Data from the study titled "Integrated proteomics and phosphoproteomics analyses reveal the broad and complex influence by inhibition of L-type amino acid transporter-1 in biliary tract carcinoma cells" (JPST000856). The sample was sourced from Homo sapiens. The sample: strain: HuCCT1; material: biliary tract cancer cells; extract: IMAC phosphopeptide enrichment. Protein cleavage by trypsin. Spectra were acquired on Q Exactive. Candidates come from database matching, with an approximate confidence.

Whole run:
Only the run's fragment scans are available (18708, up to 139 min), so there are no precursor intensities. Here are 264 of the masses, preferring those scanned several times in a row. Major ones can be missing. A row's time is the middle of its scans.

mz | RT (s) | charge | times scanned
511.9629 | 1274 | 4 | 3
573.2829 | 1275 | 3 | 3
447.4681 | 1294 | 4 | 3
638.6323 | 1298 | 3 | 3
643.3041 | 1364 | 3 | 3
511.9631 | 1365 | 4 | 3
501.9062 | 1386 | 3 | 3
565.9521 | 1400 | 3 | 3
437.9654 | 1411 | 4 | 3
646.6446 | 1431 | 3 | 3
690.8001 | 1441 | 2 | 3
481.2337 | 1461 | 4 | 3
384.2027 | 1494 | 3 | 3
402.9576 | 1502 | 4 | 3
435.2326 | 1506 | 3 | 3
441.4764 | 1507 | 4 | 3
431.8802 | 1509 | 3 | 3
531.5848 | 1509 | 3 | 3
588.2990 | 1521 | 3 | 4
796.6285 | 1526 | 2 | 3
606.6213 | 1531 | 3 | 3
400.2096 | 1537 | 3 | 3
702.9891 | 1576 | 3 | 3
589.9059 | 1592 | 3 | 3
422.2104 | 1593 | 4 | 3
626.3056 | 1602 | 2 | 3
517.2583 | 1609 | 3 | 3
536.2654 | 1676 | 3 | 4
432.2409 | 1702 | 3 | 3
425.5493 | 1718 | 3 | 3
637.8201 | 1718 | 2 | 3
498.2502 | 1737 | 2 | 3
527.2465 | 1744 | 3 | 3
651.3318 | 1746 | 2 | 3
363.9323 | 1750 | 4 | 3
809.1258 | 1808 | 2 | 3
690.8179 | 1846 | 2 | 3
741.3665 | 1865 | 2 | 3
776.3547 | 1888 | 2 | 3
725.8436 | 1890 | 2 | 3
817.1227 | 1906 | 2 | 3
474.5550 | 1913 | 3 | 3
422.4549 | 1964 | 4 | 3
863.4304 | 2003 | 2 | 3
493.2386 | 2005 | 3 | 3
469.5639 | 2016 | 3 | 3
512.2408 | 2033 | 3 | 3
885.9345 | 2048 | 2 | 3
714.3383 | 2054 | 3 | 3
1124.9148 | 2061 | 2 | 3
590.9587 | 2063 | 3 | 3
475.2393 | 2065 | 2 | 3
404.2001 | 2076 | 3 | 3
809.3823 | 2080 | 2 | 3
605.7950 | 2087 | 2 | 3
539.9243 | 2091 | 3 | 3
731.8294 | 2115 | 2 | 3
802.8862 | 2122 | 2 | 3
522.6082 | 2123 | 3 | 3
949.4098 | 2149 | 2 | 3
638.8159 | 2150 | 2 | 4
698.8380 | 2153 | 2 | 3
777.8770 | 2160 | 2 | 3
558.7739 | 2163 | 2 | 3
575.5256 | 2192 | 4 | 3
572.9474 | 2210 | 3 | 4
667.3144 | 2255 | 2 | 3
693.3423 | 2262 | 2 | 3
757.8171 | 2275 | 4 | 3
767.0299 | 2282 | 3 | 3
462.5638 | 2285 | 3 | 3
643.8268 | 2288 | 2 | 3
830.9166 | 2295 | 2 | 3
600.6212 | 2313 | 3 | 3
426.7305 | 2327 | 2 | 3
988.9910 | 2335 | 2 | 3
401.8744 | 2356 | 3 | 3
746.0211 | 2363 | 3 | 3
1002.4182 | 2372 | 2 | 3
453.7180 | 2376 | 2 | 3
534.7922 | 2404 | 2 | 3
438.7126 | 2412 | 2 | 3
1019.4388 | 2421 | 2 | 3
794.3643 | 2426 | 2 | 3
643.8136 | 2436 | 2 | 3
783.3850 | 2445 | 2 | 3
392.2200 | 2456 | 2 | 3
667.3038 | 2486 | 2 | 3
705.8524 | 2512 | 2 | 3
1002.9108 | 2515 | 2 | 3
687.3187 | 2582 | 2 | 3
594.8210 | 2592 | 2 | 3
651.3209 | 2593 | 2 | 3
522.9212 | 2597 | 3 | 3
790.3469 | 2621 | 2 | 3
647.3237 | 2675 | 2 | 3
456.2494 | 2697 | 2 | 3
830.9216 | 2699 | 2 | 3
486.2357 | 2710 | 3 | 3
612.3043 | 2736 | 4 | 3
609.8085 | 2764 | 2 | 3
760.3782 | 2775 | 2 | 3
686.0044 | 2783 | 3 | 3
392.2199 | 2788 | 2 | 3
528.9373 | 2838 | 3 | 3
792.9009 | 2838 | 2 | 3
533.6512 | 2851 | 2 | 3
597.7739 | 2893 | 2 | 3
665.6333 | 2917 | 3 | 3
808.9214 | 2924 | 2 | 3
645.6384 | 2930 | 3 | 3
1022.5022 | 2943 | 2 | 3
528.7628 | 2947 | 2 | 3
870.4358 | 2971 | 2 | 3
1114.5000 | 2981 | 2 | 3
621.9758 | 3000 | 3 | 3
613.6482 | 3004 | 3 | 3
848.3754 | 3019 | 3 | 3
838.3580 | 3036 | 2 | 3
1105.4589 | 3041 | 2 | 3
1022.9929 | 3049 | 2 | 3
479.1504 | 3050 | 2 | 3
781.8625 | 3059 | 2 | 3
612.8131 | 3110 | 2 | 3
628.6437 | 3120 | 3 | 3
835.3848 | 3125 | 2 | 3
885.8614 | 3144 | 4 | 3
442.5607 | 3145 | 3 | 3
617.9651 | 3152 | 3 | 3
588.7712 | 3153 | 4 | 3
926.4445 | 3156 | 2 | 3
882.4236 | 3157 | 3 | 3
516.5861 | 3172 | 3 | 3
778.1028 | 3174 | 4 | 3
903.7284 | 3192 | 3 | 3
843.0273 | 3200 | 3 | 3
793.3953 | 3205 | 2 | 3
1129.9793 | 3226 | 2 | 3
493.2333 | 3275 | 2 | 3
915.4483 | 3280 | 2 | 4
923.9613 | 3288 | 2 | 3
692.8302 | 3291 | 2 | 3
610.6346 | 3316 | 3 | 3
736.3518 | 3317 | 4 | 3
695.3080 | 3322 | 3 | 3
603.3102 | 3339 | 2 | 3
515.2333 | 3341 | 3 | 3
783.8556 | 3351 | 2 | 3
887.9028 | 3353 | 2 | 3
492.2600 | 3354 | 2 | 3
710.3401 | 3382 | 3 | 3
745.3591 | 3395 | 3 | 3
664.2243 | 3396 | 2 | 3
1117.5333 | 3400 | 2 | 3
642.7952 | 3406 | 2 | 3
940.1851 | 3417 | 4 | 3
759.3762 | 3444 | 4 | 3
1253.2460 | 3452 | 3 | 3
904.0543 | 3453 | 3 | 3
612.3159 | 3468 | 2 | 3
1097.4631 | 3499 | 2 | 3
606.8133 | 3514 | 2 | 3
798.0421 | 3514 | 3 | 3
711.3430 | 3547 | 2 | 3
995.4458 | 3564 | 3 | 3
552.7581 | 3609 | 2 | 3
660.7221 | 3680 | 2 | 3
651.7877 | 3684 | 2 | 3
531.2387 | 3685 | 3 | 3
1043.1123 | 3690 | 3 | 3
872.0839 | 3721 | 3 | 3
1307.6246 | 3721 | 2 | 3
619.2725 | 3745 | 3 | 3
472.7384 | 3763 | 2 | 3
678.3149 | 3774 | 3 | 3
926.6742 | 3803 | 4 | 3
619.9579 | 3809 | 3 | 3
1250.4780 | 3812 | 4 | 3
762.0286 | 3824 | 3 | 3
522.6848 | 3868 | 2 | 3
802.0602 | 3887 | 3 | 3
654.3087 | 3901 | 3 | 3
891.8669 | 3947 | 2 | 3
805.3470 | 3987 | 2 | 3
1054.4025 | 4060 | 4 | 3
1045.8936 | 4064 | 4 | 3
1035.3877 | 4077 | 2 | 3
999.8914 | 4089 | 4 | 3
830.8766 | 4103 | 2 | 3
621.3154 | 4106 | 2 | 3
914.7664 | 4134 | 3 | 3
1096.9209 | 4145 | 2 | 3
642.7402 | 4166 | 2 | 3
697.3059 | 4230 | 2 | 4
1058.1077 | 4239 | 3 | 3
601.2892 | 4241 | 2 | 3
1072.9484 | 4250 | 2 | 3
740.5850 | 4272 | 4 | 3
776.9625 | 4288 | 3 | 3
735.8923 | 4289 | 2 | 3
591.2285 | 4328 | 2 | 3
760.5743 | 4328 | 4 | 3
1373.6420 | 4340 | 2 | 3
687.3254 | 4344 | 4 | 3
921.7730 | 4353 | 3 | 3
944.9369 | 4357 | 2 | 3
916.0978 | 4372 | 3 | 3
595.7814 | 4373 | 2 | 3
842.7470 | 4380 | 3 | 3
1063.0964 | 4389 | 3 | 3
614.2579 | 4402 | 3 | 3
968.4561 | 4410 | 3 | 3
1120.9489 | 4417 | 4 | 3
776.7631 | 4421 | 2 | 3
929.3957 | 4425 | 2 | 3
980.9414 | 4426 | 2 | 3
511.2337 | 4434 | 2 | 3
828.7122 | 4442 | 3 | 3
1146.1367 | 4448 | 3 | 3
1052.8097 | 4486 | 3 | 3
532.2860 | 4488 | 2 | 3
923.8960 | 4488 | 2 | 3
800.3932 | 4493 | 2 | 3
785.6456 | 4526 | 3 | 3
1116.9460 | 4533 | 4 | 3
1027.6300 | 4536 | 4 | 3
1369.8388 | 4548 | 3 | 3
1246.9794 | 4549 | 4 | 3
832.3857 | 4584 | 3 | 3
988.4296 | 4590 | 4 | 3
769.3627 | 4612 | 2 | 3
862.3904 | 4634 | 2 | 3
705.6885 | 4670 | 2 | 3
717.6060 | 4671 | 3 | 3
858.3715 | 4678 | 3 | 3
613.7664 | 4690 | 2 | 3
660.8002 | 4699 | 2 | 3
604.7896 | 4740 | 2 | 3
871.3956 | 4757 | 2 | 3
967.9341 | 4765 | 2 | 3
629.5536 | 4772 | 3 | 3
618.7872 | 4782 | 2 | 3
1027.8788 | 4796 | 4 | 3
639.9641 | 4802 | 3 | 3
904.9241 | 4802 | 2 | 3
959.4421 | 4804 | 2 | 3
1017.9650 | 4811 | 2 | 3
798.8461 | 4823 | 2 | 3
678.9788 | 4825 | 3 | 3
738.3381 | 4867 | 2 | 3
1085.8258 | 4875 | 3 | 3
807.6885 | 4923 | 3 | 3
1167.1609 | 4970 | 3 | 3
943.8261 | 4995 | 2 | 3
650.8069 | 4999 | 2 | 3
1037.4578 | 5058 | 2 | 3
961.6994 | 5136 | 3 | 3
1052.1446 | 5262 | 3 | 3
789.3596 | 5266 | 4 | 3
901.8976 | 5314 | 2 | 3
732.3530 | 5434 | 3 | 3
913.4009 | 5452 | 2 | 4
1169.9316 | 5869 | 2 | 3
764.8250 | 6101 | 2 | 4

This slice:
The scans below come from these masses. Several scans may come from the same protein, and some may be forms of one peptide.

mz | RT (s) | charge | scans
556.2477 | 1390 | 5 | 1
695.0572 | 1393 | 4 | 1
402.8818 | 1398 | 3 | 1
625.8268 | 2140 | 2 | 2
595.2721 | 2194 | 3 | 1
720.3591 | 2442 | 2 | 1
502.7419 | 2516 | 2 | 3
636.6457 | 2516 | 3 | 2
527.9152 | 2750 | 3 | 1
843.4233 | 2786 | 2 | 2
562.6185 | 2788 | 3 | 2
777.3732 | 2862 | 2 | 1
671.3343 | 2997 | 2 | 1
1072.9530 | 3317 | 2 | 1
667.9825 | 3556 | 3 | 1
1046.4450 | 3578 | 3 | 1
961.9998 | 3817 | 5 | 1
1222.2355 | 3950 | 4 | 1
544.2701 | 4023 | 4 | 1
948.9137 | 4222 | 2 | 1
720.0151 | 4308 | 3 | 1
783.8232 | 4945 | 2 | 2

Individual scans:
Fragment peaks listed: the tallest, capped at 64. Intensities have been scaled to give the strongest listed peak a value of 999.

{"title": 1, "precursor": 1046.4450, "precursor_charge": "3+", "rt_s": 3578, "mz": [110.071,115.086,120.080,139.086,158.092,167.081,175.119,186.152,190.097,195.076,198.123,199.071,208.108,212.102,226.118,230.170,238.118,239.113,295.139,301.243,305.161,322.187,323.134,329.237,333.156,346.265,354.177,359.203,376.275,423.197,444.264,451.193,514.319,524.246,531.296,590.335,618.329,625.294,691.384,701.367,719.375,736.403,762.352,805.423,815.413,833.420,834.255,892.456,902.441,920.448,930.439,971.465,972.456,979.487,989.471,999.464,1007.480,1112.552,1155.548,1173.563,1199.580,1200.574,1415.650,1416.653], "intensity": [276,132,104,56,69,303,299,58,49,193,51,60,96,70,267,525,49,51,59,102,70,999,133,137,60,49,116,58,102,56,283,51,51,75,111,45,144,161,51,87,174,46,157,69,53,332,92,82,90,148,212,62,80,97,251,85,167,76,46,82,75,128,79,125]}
Suggested sequence: (tmt)-VDSSTNSSPS(ph)PQQSESLS(ph)PAHTSDFR
Posterior probability: 90%
Source protein: B-cell CLL/lymphoma 7 protein family member B (BCL7B, Q9BQE9)
Assignments: 110.071 (immonium H), 120.080 (immonium F), 158.092 (y1-NH3), 175.119 (y1), 198.123 (int(PQ-CO)), 226.118 (int(PQ)), 230.170 (cleaved tag), 239.113 (int(HT)), 301.243 (a1), 305.161 (y2-NH3), 322.187 (y2), 329.237 (b1), 354.177 (int(PQQ)), 444.264 (b2), 524.246 (y4), 531.296 (b3), 590.335 (a4), 618.329 (b4), 625.294 (y5), 691.384 (a5), 701.367 (b5-H2O), 719.375 (b5), 762.352 (y6), 805.423 (a6), 815.413 (b6-H2O), 833.420 (b6), 892.456 (a7), 902.441 (b7-H2O), 920.448 (b7), 930.439 (y8), 979.487 (a8), 989.471 (b8-H2O), 999.464 (y9-H3PO4), 1007.480 (b8), 1112.552 (y10-H3PO4), 1173.563 (b10-H3PO4), 1199.580 (y11-H3PO4), 1415.650 (y13-H3PO4), 1416.653 (y13-H3PO4 isotope)

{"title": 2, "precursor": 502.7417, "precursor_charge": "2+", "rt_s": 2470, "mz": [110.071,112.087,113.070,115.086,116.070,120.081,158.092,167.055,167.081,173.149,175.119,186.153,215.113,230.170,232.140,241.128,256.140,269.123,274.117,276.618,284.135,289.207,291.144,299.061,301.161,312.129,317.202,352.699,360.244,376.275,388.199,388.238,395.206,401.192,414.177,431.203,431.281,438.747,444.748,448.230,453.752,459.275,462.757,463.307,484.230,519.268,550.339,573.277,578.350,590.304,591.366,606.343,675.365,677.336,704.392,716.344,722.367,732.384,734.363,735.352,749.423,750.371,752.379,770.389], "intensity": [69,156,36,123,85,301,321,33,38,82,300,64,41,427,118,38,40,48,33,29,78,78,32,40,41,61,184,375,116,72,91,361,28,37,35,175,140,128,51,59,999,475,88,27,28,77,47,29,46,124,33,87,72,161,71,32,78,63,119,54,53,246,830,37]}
Suggested sequence: (tmt)-SAAFS(ph)GR
Posterior probability: 99%
Source protein: Keratin, type II cytoskeletal 7 (KRT7, P08729) (or a close relative)
Assignments: 112.087 (immonium R-NH3), 120.081 (immonium F), 158.092 (y1-NH3), 175.119 (y1), 215.113 (y2-NH3), 230.170 (cleaved tag), 232.140 (y2), 289.207 (a1), 301.161 (y3-H3PO4), 317.202 (b1), 360.244 (a2), 388.238 (b2), 431.281 (a3), 448.230 (y4-H3PO4), 453.752 (parent-H3PO4^2), 459.275 (b3), 519.268 (y5-H3PO4), 578.350 (a4), 590.304 (y6-H3PO4), 606.343 (b4), 675.365 (b5-H3PO4), 732.384 (b6-H3PO4)

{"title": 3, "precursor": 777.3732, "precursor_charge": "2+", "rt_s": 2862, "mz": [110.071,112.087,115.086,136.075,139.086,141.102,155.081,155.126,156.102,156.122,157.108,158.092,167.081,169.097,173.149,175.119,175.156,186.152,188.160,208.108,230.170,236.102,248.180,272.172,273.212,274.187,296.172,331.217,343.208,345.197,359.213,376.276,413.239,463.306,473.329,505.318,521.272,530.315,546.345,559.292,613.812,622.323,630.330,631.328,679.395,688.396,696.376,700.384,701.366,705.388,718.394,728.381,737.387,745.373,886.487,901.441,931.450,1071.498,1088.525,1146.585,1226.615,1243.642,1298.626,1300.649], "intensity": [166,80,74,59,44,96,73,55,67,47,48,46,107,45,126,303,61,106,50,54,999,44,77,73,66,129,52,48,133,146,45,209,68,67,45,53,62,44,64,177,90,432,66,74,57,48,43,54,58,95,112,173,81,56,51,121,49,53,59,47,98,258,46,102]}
Suggested sequence: (tmt)-DVDAAY(ph)M(ox)SK(tmt)
Posterior probability: 80%
Next best: (tmt)-DVDAAYM(ox)S(ph)K(tmt) [5%]
Same sequence; the site is what is uncertain.
Source protein: Keratin, type II cytoskeletal 7 (KRT7, P08729) (or a close relative)
Assignments, assuming the first: 136.075 (immonium Y), 230.170 (cleaved tag), 345.197 (b1), 376.276 (y1), 463.306 (y2), 546.345 (y3-CH4SO), 559.292 (b3), 630.330 (b4), 701.366 (b5), 728.381 (parent-H3PO4^2), 745.373 (parent-CH4SO^2), 931.450 (y6-CH4SO)

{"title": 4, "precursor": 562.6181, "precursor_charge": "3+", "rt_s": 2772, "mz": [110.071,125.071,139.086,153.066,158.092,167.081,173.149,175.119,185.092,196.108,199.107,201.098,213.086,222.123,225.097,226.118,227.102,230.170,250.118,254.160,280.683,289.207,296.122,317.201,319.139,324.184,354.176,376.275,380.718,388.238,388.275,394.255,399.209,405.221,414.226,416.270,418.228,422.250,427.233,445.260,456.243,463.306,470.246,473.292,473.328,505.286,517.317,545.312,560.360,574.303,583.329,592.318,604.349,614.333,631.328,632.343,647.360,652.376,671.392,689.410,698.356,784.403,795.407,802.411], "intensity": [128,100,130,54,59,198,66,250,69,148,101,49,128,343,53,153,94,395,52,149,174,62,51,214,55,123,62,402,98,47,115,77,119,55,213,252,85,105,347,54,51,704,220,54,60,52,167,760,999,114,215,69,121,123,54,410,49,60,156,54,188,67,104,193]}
Suggested sequence: (tmt)-SVESTS(ph)PEPSK(tmt)
Posterior probability: 95%
Next best: (tmt)-SVEST(ph)SPEPSK(tmt) [5%]
Same sequence; the site is what is uncertain.
Source protein: Protein SON (SON, P18583)
Assignments, assuming the first: 167.081 (int(PS-H2O)), 185.092 (int(PS)), 199.107 (int(PE-CO)), 227.102 (int(PE)), 230.170 (cleaved tag), 280.683 (y3^2), 289.207 (a1), 317.201 (b1), 376.275 (y1), 388.275 (a2), 416.270 (b2), 463.306 (y2), 517.317 (a3), 545.312 (b3), 560.360 (y3), 604.349 (a4), 614.333 (b4-H2O), 632.343 (b4), 671.392 (y4-H2O), 802.411 (b6-H3PO4)

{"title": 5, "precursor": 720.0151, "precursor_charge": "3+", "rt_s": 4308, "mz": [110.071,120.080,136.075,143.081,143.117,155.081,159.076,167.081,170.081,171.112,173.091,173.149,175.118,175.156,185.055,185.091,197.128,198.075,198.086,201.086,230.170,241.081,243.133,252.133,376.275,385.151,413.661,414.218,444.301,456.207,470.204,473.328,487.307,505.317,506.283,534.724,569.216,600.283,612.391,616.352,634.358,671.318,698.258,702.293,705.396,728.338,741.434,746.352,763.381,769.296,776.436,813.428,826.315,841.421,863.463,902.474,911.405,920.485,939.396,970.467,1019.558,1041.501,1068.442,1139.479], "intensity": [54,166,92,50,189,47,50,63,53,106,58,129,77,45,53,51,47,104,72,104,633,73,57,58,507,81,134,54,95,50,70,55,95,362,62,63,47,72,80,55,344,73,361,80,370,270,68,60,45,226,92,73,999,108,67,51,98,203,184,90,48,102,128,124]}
Suggested sequence: (tmt)-S(ph)DGEAGIEAVGSAAEEK(tmt)
Posterior probability: 99%
Source protein: SAP30-binding protein (SAP30BP, Q9UHR5)
Assignments: 143.081 (int(AA)), 143.117 (int(GI-CO)), 159.076 (int(SA)), 171.112 (int(GI)), 173.091 (int(EA-CO)), 201.086 (int(EA)), 230.170 (cleaved tag), 243.133 (int(IE)), 376.275 (y1), 414.218 (b2-H3PO4), 487.307 (y2-H2O), 505.317 (y2), 569.216 (b3), 600.283 (b4-H3PO4), 616.352 (y3-H2O), 634.358 (y3), 671.318 (b5-H3PO4), 698.258 (b4), 705.396 (y4), 728.338 (b6-H3PO4), 769.296 (b5), 776.436 (y5), 826.315 (b6), 841.421 (b7-H3PO4), 863.463 (y6), 902.474 (y7-H2O), 911.405 (a7), 920.485 (y7), 939.396 (b7), 970.467 (b8-H3PO4), 1019.558 (y8), 1041.501 (b9-H3PO4), 1068.442 (b8), 1139.479 (b9)

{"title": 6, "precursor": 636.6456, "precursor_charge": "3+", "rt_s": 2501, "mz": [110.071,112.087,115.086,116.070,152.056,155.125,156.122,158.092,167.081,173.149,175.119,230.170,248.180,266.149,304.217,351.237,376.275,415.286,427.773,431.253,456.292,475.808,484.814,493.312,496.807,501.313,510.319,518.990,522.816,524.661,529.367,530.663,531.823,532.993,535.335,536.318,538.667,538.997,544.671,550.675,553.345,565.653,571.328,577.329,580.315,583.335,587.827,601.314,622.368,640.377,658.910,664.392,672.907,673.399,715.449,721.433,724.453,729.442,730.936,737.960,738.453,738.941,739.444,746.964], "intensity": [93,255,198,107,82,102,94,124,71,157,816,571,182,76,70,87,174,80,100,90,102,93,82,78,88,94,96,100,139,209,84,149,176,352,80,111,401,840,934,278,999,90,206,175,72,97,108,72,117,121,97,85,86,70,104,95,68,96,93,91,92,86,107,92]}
Suggested sequence: unknown

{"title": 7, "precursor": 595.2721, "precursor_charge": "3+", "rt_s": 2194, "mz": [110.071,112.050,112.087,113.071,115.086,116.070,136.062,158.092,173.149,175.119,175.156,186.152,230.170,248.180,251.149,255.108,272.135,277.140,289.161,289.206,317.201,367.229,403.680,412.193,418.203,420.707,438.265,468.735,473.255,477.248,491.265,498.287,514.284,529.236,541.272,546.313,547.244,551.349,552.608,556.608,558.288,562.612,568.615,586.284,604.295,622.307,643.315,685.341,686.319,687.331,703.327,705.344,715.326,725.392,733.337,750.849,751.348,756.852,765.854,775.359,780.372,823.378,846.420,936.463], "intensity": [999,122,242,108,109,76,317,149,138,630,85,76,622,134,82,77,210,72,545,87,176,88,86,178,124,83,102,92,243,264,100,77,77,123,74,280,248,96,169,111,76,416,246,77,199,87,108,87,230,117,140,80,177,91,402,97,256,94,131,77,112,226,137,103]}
Suggested sequence: (tmt)-SSS(ph)MELHREENR
Posterior probability: 50%
Next best: (tmt)-SS(ph)SMELHREENR [40%]
Same sequence; the site is what is uncertain.
Source protein: DENN domain-containing protein 4C (DENND4C, Q5VZ89)
Assignments, assuming the first: 110.071 (immonium H), 112.087 (immonium R-NH3), 158.092 (y1-NH3), 175.119 (y1), 230.170 (cleaved tag), 251.149 (int(LH)), 272.135 (y2-NH3), 289.161 (y2), 289.206 (a1), 317.201 (b1), 412.193 (y6-NH3^2), 418.203 (y3), 420.707 (y6^2), 468.735 (y7-NH3^2), 473.255 (b3-H3PO4), 477.248 (y7^2), 529.236 (y4-H2O), 547.244 (y4), 562.612 (parent-H3PO4^3), 604.295 (b4-H3PO4), 685.341 (y5-H2O), 686.319 (y5-NH3), 733.337 (b5-H3PO4), 823.378 (y6-NH3), 846.420 (b6-H3PO4), 936.463 (y7-NH3)

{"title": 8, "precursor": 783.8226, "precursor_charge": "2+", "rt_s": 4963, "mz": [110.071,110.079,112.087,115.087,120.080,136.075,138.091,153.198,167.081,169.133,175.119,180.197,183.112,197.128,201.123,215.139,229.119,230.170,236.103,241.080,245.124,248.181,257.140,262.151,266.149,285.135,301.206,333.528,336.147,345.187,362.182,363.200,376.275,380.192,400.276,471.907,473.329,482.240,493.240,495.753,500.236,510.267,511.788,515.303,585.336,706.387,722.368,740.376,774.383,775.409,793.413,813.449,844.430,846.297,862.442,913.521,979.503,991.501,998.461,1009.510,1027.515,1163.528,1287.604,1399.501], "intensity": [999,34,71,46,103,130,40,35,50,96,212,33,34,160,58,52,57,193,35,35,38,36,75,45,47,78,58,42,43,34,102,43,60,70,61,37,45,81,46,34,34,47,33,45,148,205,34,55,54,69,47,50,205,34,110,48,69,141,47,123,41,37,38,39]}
Suggested sequence: (ac)-S(ph)IHFS(ph)SPVFTSR
Posterior probability: 50%
Next best: (ac)-S(ph)IHFSS(ph)PVFTSR [50%]
Same sequence; the site is what is uncertain.
Source protein: Keratin, type II cytoskeletal 7 (KRT7, P08729) (or a close relative)
Assignments, assuming the first: 110.071 (immonium H), 112.087 (immonium R-NH3), 120.080 (immonium F), 169.133 (int(PV-CO)), 175.119 (y1), 197.128 (int(PV)), 245.124 (y2-NH3), 257.140 (int(HF-CO)), 262.151 (y2), 285.135 (int(HF)), 345.187 (y3-H2O), 362.182 (b3-H3PO4), 363.200 (y3), 493.240 (y4-NH3), 510.267 (y4), 706.387 (y6), 775.409 (y7-H2O), 793.413 (y7), 862.442 (y8-H3PO4), 1009.510 (y9-H3PO4)

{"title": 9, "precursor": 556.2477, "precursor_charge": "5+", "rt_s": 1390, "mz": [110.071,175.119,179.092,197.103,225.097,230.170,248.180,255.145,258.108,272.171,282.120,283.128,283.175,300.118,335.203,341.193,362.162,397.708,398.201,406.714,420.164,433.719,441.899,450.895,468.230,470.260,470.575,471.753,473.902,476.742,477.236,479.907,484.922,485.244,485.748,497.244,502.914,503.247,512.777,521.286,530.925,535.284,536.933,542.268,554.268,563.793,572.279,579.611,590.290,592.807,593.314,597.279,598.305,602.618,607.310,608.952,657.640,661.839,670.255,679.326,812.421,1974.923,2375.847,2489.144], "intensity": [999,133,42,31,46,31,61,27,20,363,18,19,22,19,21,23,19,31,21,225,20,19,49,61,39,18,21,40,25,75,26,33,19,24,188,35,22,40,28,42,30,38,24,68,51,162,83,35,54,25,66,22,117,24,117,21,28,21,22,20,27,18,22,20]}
Suggested sequence: (tmt)-RSHSDASVGSHSSTESEHGSSS(ph)PR
Posterior probability: 90%
Source protein: Dynamin-binding protein (DNMBP, Q6XZF7)
Assignments: 110.071 (immonium H), 175.119 (y1), 197.103 (int(SH-CO)), 225.097 (int(SH)), 230.170 (cleaved tag), 255.145 (y2-NH3), 272.171 (y2), 282.120 (int(GSH)), 341.193 (y3-H3PO4), 397.708 (b5-H2O^2), 398.201 (b5-NH3^2), 406.714 (b5^2), 433.719 (b6-NH3^2), 450.895 (b11^3), 476.742 (b7-H2O^2), 477.236 (b7-NH3^2), 479.907 (b12^3), 485.748 (b7^2), 535.284 (b8^2), 563.793 (b9^2), 572.279 (y6-H3PO4), 598.305 (b10-H2O^2), 607.310 (b10^2), 657.640 (b17^3), 670.255 (y6), 812.421 (b5)

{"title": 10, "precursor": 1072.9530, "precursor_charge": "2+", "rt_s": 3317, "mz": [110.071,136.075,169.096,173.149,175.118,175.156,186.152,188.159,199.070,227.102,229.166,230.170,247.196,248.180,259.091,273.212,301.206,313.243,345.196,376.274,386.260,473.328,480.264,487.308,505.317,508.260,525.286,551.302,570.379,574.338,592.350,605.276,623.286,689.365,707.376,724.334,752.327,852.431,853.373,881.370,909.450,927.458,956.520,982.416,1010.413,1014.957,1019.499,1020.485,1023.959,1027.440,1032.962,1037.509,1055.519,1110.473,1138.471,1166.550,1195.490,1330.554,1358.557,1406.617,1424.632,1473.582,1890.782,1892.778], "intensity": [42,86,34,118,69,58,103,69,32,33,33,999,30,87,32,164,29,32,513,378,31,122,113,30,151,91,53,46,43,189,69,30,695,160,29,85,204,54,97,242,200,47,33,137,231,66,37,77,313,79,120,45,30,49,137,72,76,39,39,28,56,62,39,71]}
Suggested sequence: (tmt)-DYDEEEQGYDS(ph)EK(tmt)
Posterior probability: 99%
Source protein: Serine/arginine-rich splicing factor 11 (SRSF11, Q05519)
Assignments: 136.075 (immonium Y), 230.170 (cleaved tag), 259.091 (int(EE)), 345.196 (b1), 376.274 (y1), 480.264 (a2), 487.308 (y2-H2O), 505.317 (y2), 508.260 (b2), 574.338 (y3-H3PO4), 605.276 (b3-H2O), 623.286 (b3), 689.365 (y4-H3PO4), 724.334 (a4), 752.327 (b4), 852.431 (y5-H3PO4), 853.373 (a5), 881.370 (b5), 909.450 (y6-H3PO4), 982.416 (a6), 1010.413 (b6), 1023.959 (parent-H3PO4^2), 1037.509 (y7-H3PO4), 1110.473 (a7), 1138.471 (b7), 1166.550 (y8-H3PO4), 1195.490 (b8), 1330.554 (a9), 1358.557 (b9), 1424.632 (y10-H3PO4), 1473.582 (b10)

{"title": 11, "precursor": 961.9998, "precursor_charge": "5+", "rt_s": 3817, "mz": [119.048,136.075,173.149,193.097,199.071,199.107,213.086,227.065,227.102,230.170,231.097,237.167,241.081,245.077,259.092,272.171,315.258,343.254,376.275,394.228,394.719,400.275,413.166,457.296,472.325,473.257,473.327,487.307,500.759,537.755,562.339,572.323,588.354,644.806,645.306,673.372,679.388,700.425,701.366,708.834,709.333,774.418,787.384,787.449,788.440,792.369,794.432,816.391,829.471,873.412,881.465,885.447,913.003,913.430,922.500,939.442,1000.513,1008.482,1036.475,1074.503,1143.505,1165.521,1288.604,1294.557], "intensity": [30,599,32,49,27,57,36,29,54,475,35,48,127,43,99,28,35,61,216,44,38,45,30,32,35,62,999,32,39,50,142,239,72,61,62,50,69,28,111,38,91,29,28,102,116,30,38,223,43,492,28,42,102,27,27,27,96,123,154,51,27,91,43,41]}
Suggested sequence: (tmt)-LGGDEDGYEEEEDENS(ph)RQSEDDDS(ph)ETEK(tmt)PEADDPK(tmt)
Posterior probability: 30%
Next best: (tmt)-LGGDEDGYEEEEDENSRQS(ph)EDDDS(ph)ETEK(tmt)PEADDPK(tmt) [30%]; (tmt)-LGGDEDGYEEEEDENS(ph)RQS(ph)EDDDSETEK(tmt)PEADDPK(tmt) [25%]
Same sequence; the site is what is uncertain.
Source protein: SAP30-binding protein (SAP30BP, Q9UHR5)
Assignments, assuming the first: 136.075 (immonium Y), 199.107 (int(PE-CO)), 213.086 (int(DP)), 227.065 (int(DE-H2O)), 227.102 (int(PE)), 230.170 (cleaved tag), 231.097 (int(ET)), 237.167 (y2^2), 241.081 (int(EE-H2O)), 245.077 (int(DE)), 259.092 (int(EE)), 315.258 (a1), 343.254 (b1), 376.275 (y1), 400.275 (b2), 413.166 (int(PEAD)), 457.296 (b3), 473.327 (y2), 487.307 (int(EK(tmt))), 500.759 (y7^2), 572.323 (b4), 588.354 (y3), 673.372 (a5), 679.388 (y8^2), 701.366 (b5), 774.418 (y5), 794.432 (y10^2), 816.391 (b6), 873.412 (b7), 885.447 (y6-H2O), 1000.513 (y7), 1008.482 (a8), 1036.475 (b8), 1165.521 (b9), 1294.557 (b10)

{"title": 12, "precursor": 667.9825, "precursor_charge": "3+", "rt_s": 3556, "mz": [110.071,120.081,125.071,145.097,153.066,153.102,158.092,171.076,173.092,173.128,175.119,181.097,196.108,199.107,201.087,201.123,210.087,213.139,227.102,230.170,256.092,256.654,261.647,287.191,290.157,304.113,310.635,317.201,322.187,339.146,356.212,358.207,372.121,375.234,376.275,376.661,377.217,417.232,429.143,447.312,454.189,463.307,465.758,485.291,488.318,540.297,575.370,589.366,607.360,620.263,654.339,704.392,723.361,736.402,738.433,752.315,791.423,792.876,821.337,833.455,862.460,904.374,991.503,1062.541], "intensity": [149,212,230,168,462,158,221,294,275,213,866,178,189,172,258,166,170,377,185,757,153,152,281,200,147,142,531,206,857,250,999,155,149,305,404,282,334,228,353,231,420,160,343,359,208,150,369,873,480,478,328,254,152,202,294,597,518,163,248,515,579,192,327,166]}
Suggested sequence: (tmt)-GS(ph)PSGGSTAEASDTLSIR
Posterior probability: 99%
Source protein: NHS-like protein 3 (NHSL3, Q9P206)
Assignments: 158.092 (y1-NH3), 175.119 (y1), 230.170 (cleaved tag), 287.191 (b1), 304.113 (int(SDT)), 356.212 (b2-H3PO4), 358.207 (y3-NH3), 375.234 (y3), 454.189 (b2), 488.318 (y4), 540.297 (b4-H3PO4), 589.366 (y5), 620.263 (b4-H2O), 654.339 (b6-H3PO4), 704.392 (y6), 752.315 (b6), 791.423 (y7), 821.337 (b7-H2O), 862.460 (y8), 991.503 (y9), 1062.541 (y10)

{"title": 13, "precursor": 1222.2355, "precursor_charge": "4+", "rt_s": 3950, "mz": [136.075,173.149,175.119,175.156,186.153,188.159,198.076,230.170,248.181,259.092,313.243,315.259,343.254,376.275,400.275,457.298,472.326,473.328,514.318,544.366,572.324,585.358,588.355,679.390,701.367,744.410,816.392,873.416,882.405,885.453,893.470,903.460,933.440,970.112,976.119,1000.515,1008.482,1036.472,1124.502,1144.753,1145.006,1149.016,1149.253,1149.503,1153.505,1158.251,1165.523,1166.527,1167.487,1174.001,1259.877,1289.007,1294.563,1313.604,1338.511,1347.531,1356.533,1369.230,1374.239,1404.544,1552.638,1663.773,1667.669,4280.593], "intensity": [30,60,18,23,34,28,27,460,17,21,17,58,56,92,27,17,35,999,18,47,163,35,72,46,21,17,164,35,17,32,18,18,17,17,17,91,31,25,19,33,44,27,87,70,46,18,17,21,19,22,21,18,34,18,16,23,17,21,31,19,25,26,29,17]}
Suggested sequence: (tmt)-LGGDEDGYEEEEDENS(ph)RQS(ph)EDDDS(ph)ETEK(tmt)PEADDPK(tmt)
Posterior probability: 55%
Next best: (tmt)-LGGDEDGYEEEEDENS(ph)RQS(ph)EDDDSET(ph)EK(tmt)PEADDPK(tmt) [25%]; (tmt)-LGGDEDGYEEEEDENS(ph)RQSEDDDS(ph)ET(ph)EK(tmt)PEADDPK(tmt) [10%]; (tmt)-LGGDEDGYEEEEDENSRQS(ph)EDDDS(ph)ET(ph)EK(tmt)PEADDPK(tmt) [10%]
Same sequence; the site is what is uncertain.
Source protein: SAP30-binding protein (SAP30BP, Q9UHR5)
Assignments, assuming the first: 136.075 (immonium Y), 230.170 (cleaved tag), 259.092 (int(EE)), 315.259 (a1), 343.254 (b1), 376.275 (y1), 400.275 (b2), 457.298 (b3), 473.328 (y2), 572.324 (b4), 588.355 (y3), 679.390 (y8^2), 701.367 (b5), 816.392 (b6), 873.416 (b7), 885.453 (y6-H2O), 893.470 (y12-H3PO4^2), 903.460 (y6), 933.440 (y12-H2O^2), 1000.515 (y7), 1008.482 (a8), 1036.472 (b8), 1165.523 (b9), 1166.527 (b9 isotope), 1294.563 (b10), 1338.511 (y28^3), 1552.638 (b12), 1667.669 (b13), 4280.593 (b32-H2O)

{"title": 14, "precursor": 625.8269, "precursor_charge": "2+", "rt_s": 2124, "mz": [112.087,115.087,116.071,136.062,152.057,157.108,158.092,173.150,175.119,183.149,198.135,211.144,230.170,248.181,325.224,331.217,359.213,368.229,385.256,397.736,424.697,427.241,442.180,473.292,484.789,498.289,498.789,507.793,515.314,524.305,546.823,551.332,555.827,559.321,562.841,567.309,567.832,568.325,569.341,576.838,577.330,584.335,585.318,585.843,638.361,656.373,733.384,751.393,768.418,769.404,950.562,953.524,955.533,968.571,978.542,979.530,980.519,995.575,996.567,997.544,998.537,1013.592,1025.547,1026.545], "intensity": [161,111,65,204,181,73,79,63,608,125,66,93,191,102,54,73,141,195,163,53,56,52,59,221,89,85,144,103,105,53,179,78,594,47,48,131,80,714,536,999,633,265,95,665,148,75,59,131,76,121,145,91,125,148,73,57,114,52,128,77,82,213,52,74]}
Suggested sequence: (tmt)-ERS(ph)PSPLR
Posterior probability: 85%
Next best: (tmt)-ERSPS(ph)PLR [10%]
Same sequence; the site is what is uncertain.
Source protein: Calcium-regulated heat-stable protein 1 (CARHSP1, Q9Y2V2)
Assignments, assuming the first: 112.087 (immonium R-NH3), 157.108 (y1-H2O), 158.092 (y1-NH3), 175.119 (y1), 230.170 (cleaved tag), 331.217 (a1), 359.213 (b1), 368.229 (y3-NH3), 385.256 (y3), 397.736 (y7-H3PO4^2), 424.697 (b5-H2O^2), 498.289 (b2-NH3), 515.314 (b2), 551.332 (y5-H2O), 569.341 (y5), 576.838 (parent-H3PO4^2), 584.335 (b3-H3PO4), 638.361 (y6-H3PO4), 768.418 (b5-H3PO4)

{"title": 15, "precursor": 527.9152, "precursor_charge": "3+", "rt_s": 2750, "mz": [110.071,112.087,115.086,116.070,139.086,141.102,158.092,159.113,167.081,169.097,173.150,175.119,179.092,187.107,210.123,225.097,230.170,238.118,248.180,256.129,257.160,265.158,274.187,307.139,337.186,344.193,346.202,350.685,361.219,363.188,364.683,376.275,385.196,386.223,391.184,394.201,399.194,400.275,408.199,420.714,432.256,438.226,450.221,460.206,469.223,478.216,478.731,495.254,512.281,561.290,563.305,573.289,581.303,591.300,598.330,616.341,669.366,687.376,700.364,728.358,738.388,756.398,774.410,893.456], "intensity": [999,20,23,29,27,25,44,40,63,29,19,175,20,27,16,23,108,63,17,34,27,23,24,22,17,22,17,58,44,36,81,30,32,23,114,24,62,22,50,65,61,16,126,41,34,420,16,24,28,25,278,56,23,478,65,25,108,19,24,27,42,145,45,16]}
Suggested sequence: (tmt)-C(cam)SLHS(ph)ASPASVR at M+1
Posterior probability: 60%
Next best: (tmt)-C(cam)SLHSAS(ph)PASVR at M+1 [35%]
Same sequence; the site is what is uncertain.
Source protein: NHS-like protein 3 (NHSL3, Q9P206)
Assignments, assuming the first: 110.071 (immonium H), 112.087 (immonium R-NH3), 158.092 (y1-NH3), 175.119 (y1), 230.170 (cleaved tag), 238.118 (int(ASP-H2O)), 256.129 (int(ASP)), 257.160 (y2-NH3), 265.158 (y5^2), 274.187 (y2), 344.193 (y7^2), 361.219 (y3), 432.256 (y4), 512.281 (y5-NH3), 598.330 (y6-H2O), 616.341 (y6), 669.366 (y7-H2O), 687.376 (y7), 756.398 (y8-H3PO4), 893.456 (y9-H3PO4)

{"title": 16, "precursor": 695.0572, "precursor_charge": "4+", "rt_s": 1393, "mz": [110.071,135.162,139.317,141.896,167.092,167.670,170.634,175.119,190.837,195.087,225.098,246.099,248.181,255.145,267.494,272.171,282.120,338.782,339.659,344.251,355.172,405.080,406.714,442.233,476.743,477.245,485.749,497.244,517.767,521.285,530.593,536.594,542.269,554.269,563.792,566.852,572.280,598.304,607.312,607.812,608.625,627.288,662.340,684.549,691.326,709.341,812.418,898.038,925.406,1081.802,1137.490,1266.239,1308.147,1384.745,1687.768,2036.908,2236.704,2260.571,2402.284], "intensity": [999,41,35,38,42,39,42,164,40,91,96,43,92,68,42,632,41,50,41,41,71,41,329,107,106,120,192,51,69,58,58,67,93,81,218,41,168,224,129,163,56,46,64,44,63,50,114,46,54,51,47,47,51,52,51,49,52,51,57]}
The same neutral mass as scan 9, at another charge and at about the same time. Recurring here: scan 9's b5, b5^2, b7^2, b9^2, b10^2, y1 and y2.
Suggested sequence: (tmt)-RSHSDASVGSHSSTESEHGSSS(ph)PR
Posterior probability: 75%
Next best: (tmt)-RSHSDASVGSHSSTESEHGS(ph)SSPR [5%]; (tmt)-RSHSDASVGSHSSTESEHGSS(ph)SPR [5%]
Same sequence; the site is what is uncertain.
Source protein: Dynamin-binding protein (DNMBP, Q6XZF7)
Assignments, assuming the first: 110.071 (immonium H), 167.092 (int(HG-CO)), 175.119 (y1), 195.087 (int(HG)), 225.098 (int(SH)), 255.145 (y2-NH3), 272.171 (y2), 282.120 (int(GSH)), 355.172 (y7-H3PO4^2), 406.714 (b5^2), 442.233 (b6^2), 476.743 (b7-H2O^2), 477.245 (b7-H2O^2 isotope), 485.749 (b7^2), 563.792 (b9^2), 572.280 (y6-H3PO4), 598.304 (b10-H2O^2), 607.312 (b10^2), 607.812 (b10^2 isotope), 709.341 (y7-H3PO4), 812.418 (b5), 925.406 (y9-H3PO4)

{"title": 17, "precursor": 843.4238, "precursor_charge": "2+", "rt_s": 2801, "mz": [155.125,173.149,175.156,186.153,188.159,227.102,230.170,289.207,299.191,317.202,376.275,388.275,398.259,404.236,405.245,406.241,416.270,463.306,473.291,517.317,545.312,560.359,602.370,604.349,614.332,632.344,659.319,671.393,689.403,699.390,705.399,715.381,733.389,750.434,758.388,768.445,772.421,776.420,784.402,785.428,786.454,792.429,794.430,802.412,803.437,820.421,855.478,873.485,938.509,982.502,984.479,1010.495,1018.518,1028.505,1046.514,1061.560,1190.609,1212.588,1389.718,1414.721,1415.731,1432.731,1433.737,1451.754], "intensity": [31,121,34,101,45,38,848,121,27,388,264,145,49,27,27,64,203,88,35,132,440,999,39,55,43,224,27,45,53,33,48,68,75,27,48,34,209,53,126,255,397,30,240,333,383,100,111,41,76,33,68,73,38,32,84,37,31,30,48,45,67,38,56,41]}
Same neutral mass as scan 4, at another charge and at about the same time. Recurring here: scan 4's b1, b2, b3, b4, y1, y2 and y3.
Suggested sequence: (tmt)-SVESTS(ph)PEPSK(tmt)
Posterior probability: 95%
Source protein: Protein SON (SON, P18583)
Assignments: 227.102 (int(PE)), 230.170 (cleaved tag), 289.207 (a1), 317.202 (b1), 376.275 (y1), 388.275 (a2), 398.259 (b2-H2O), 416.270 (b2), 463.306 (y2), 517.317 (a3), 545.312 (b3), 560.359 (y3), 604.349 (a4), 614.332 (b4-H2O), 632.344 (b4), 671.393 (y4-H2O), 689.403 (y4), 705.399 (a5), 715.381 (b5-H2O), 733.389 (b5), 768.445 (y5-H2O), 786.454 (y5), 794.430 (parent-H3PO4^2), 802.412 (b6-H3PO4), 855.478 (y6-H3PO4), 1028.505 (b8-H3PO4), 1212.588 (b10-H3PO4)

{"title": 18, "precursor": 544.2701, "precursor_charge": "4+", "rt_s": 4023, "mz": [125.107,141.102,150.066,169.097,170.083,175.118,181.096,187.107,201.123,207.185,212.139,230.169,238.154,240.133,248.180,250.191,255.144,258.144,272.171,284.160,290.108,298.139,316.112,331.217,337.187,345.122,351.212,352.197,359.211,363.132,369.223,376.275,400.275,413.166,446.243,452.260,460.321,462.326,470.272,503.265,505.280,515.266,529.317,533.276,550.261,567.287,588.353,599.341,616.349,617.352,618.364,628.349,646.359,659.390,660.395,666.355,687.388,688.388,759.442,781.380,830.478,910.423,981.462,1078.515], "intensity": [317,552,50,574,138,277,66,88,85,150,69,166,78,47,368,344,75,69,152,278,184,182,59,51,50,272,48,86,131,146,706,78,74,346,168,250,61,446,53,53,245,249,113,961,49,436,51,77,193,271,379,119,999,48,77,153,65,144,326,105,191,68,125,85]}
Suggested sequence: (tmt)-ESSIIAPAPAEDVDT(ph)PPR
Posterior probability: 99%
Source protein: Histone-lysine N-methyltransferase EZH2 (EZH2, Q15910)
Assignments: 141.102 (int(AP-CO)), 169.097 (int(AP)), 175.118 (y1), 201.123 (int(SI)), 230.169 (cleaved tag), 240.133 (int(APA)), 255.144 (y2-NH3), 272.171 (y2), 298.139 (int(PAE)), 316.112 (int(AED)), 331.217 (a1), 337.187 (int(APAP)), 351.212 (y3-H2O), 352.197 (y3-NH3), 359.211 (b1), 369.223 (y3), 413.166 (int(PAED)), 446.243 (b2), 452.260 (y4-H3PO4), 505.280 (a3), 515.266 (b3-H2O), 533.276 (b3), 567.287 (y5-H3PO4), 618.364 (a4), 628.349 (b4-H2O), 646.359 (b4), 666.355 (y6-H3PO4), 759.442 (b5), 781.380 (y7-H3PO4), 830.478 (b6), 910.423 (y8-H3PO4), 981.462 (y9-H3PO4), 1078.515 (y10-H3PO4)

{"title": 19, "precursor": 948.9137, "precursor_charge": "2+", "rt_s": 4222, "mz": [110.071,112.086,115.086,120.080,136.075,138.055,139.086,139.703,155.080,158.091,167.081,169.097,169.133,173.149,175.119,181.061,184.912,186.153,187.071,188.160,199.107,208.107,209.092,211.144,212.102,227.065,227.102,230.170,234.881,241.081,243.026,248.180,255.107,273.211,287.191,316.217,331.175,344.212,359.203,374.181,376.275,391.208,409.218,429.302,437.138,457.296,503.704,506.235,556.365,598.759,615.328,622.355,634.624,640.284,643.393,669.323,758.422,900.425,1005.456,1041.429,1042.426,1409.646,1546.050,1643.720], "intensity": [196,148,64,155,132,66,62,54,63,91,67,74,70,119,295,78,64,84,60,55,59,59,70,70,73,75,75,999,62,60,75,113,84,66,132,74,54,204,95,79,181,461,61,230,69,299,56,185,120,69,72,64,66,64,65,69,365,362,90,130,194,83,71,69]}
Suggested sequence: (tmt)-GGLVSDAYGEDDFS(ph)R
Posterior probability: 99%
Source protein: SAP30-binding protein (SAP30BP, Q9UHR5)
Assignments: 112.086 (immonium R-NH3), 120.080 (immonium F), 136.075 (immonium Y), 158.091 (y1-NH3), 175.119 (y1), 230.170 (cleaved tag), 287.191 (b1), 316.217 (a2), 344.212 (b2), 391.208 (y3-H3PO4), 429.302 (a3), 457.296 (b3), 506.235 (y4-H3PO4), 556.365 (b4), 643.393 (b5), 758.422 (b6), 1041.429 (y9-H3PO4)

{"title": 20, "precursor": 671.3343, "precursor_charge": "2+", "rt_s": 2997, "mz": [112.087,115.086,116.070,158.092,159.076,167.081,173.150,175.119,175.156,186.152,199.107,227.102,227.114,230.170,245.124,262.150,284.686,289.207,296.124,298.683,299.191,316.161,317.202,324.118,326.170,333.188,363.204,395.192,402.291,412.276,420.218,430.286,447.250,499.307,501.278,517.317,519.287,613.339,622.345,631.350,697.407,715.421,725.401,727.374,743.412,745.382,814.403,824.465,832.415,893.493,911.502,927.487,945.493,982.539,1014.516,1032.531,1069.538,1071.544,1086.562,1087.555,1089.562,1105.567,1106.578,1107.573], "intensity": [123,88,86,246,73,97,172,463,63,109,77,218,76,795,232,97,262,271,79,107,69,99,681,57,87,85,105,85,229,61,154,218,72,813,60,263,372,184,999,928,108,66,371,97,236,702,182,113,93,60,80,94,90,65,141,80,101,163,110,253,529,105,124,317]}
Suggested sequence: (tmt)-SIS(ph)PEVSASR
Posterior probability: 99%
Source protein: Little elongation complex subunit 1 (ICE1, Q9Y2F5)
Assignments: 112.087 (immonium R-NH3), 158.092 (y1-NH3), 159.076 (int(SA)), 175.119 (y1), 199.107 (int(PE-CO)), 227.102 (int(PE)), 230.170 (cleaved tag), 245.124 (y2-NH3), 262.150 (y2), 289.207 (a1), 316.161 (y3-NH3), 317.202 (b1), 326.170 (int(PEV)), 333.188 (y3), 402.291 (a2), 412.276 (b2-H2O), 420.218 (y4), 430.286 (b2), 499.307 (b3-H3PO4), 501.278 (y5-H2O), 519.287 (y5), 622.345 (parent-H3PO4^2), 725.401 (b5-H3PO4), 727.374 (y7-H2O), 745.382 (y7), 814.403 (y8-H3PO4), 824.465 (b6-H3PO4), 911.502 (b7-H3PO4), 927.487 (y9-H3PO4), 982.539 (b8-H3PO4)

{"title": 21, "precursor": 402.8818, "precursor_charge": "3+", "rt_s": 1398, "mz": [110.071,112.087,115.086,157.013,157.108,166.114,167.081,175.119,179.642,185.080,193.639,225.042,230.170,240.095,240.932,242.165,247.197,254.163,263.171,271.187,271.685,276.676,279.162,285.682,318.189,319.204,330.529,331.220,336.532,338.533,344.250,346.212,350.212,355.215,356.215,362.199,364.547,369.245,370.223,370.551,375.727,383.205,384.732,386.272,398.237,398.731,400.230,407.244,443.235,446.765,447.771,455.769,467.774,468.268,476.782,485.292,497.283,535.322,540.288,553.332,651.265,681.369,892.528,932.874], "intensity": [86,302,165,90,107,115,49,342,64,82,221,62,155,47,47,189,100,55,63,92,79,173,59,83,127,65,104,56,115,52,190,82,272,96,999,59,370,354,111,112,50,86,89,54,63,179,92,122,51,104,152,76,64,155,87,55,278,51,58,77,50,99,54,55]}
Suggested sequence: (tmt)-RPS(ph)PERR
Posterior probability: 98%
Source protein: Protein CBFA2T2 (CBFA2T2, O43439)
Assignments: 112.087 (immonium R-NH3), 157.108 (y1-H2O), 166.114 (y2^2), 175.119 (y1), 193.639 (b1^2), 230.170 (cleaved tag), 242.165 (b2^2), 276.676 (b3-H3PO4^2), 279.162 (y4^2), 331.220 (y2), 362.199 (y6-H3PO4^2), 370.223 (parent-H3PO4^3), 386.272 (b1), 443.235 (y3-NH3), 467.774 (b6-H3PO4^2), 540.288 (y4-NH3)

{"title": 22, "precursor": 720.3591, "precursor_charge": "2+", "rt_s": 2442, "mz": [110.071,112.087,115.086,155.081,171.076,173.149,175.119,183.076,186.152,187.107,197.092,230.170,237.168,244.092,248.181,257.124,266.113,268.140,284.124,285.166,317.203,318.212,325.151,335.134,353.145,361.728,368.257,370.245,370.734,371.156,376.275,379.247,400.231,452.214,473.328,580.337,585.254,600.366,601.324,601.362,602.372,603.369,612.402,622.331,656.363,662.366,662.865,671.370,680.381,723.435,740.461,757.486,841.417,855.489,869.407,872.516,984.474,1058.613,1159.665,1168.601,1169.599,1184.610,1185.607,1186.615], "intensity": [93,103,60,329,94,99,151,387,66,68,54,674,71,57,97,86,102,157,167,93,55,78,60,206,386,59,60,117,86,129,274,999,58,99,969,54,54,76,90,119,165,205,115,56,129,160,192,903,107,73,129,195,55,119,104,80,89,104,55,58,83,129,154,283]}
Suggested sequence: (ac)-S(ph)ATSVDQRPK(tmt)
Posterior probability: 95%
Source protein: YTH domain-containing family protein 3 (YTHDF3, Q7Z739)
Assignments: 112.087 (immonium R-NH3), 183.076 (b2-H3PO4), 230.170 (cleaved tag), 284.124 (b3-H3PO4), 371.156 (b4-H3PO4), 376.275 (y1), 473.328 (y2), 580.337 (y8^2), 585.254 (b6-H3PO4), 612.402 (y3-NH3), 671.370 (parent-H3PO4^2), 740.461 (y4-NH3), 757.486 (y4), 855.489 (y5-NH3), 869.407 (b8-H3PO4), 872.516 (y5), 1058.613 (y7), 1159.665 (y8)

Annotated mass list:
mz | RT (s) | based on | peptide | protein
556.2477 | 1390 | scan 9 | (tmt)-RSHSDASVGSHSSTESEHGSSS(ph)PR | DNMBP
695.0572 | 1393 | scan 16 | (tmt)-RSHSDASVGSHSSTESEHGSSS(ph)PR (site uncertain) | DNMBP
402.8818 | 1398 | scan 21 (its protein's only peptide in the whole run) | (tmt)-RPS(ph)PERR | CBFA2T2 (rests on one peptide)
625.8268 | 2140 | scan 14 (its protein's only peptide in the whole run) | (tmt)-ERS(ph)PSPLR (site uncertain) | CARHSP1 (rests on one peptide)
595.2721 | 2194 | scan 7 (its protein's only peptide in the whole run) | (tmt)-SSS(ph)MELHREENR (site uncertain) | DENND4C (rests on one peptide)
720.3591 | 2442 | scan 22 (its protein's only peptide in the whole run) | (ac)-S(ph)ATSVDQRPK(tmt) | YTHDF3 (rests on one peptide)
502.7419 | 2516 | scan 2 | (tmt)-SAAFS(ph)GR | KRT7 (or a close relative)
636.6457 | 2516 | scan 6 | unknown | -
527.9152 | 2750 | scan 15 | (tmt)-C(cam)SLHS(ph)ASPASVR at M+1 (site uncertain) | NHSL3
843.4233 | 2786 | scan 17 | (tmt)-SVESTS(ph)PEPSK(tmt) | SON
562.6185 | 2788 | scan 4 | (tmt)-SVESTS(ph)PEPSK(tmt) (site uncertain) | SON
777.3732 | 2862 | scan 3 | (tmt)-DVDAAY(ph)M(ox)SK(tmt) (site uncertain) | KRT7 (or a close relative)
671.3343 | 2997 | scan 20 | (tmt)-SIS(ph)PEVSASR | ICE1
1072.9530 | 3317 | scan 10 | (tmt)-DYDEEEQGYDS(ph)EK(tmt) | SRSF11
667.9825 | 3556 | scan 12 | (tmt)-GS(ph)PSGGSTAEASDTLSIR | NHSL3
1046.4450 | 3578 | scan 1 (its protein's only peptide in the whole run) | (tmt)-VDSSTNSSPS(ph)PQQSESLS(ph)PAHTSDFR | BCL7B (rests on one peptide)
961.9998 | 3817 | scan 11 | (tmt)-LGGDEDGYEEEEDENS(ph)RQSEDDDS(ph)ETEK(tmt)PEADDPK(tmt) (site uncertain) | SAP30BP
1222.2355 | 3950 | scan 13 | (tmt)-LGGDEDGYEEEEDENS(ph)RQS(ph)EDDDS(ph)ETEK(tmt)PEADDPK(tmt) (site uncertain) | SAP30BP
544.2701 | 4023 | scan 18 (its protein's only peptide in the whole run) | (tmt)-ESSIIAPAPAEDVDT(ph)PPR | EZH2 (rests on one peptide)
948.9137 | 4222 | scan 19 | (tmt)-GGLVSDAYGEDDFS(ph)R | SAP30BP
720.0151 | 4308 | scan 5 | (tmt)-S(ph)DGEAGIEAVGSAAEEK(tmt) | SAP30BP
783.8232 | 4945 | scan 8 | (ac)-S(ph)IHFS(ph)SPVFTSR (site uncertain) | KRT7 (or a close relative)

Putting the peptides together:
- Scans 2, 3 and 8: 3 peptides of Keratin, type II cytoskeletal 7 (KRT7, P08729). These scans cover residues 2-20 and 200-208 of its 469 residues.
- Scans 5, 11, 13 and 19: 3 peptides of SAP30-binding protein (SAP30BP, Q9UHR5). These scans cover residues 22-88 of its 308 residues.
- Scans 12 and 15: 2 peptides of NHS-like protein 3 (NHSL3, Q9P206). These scans cover residues 321-332 and 403-420 of its 1035 residues.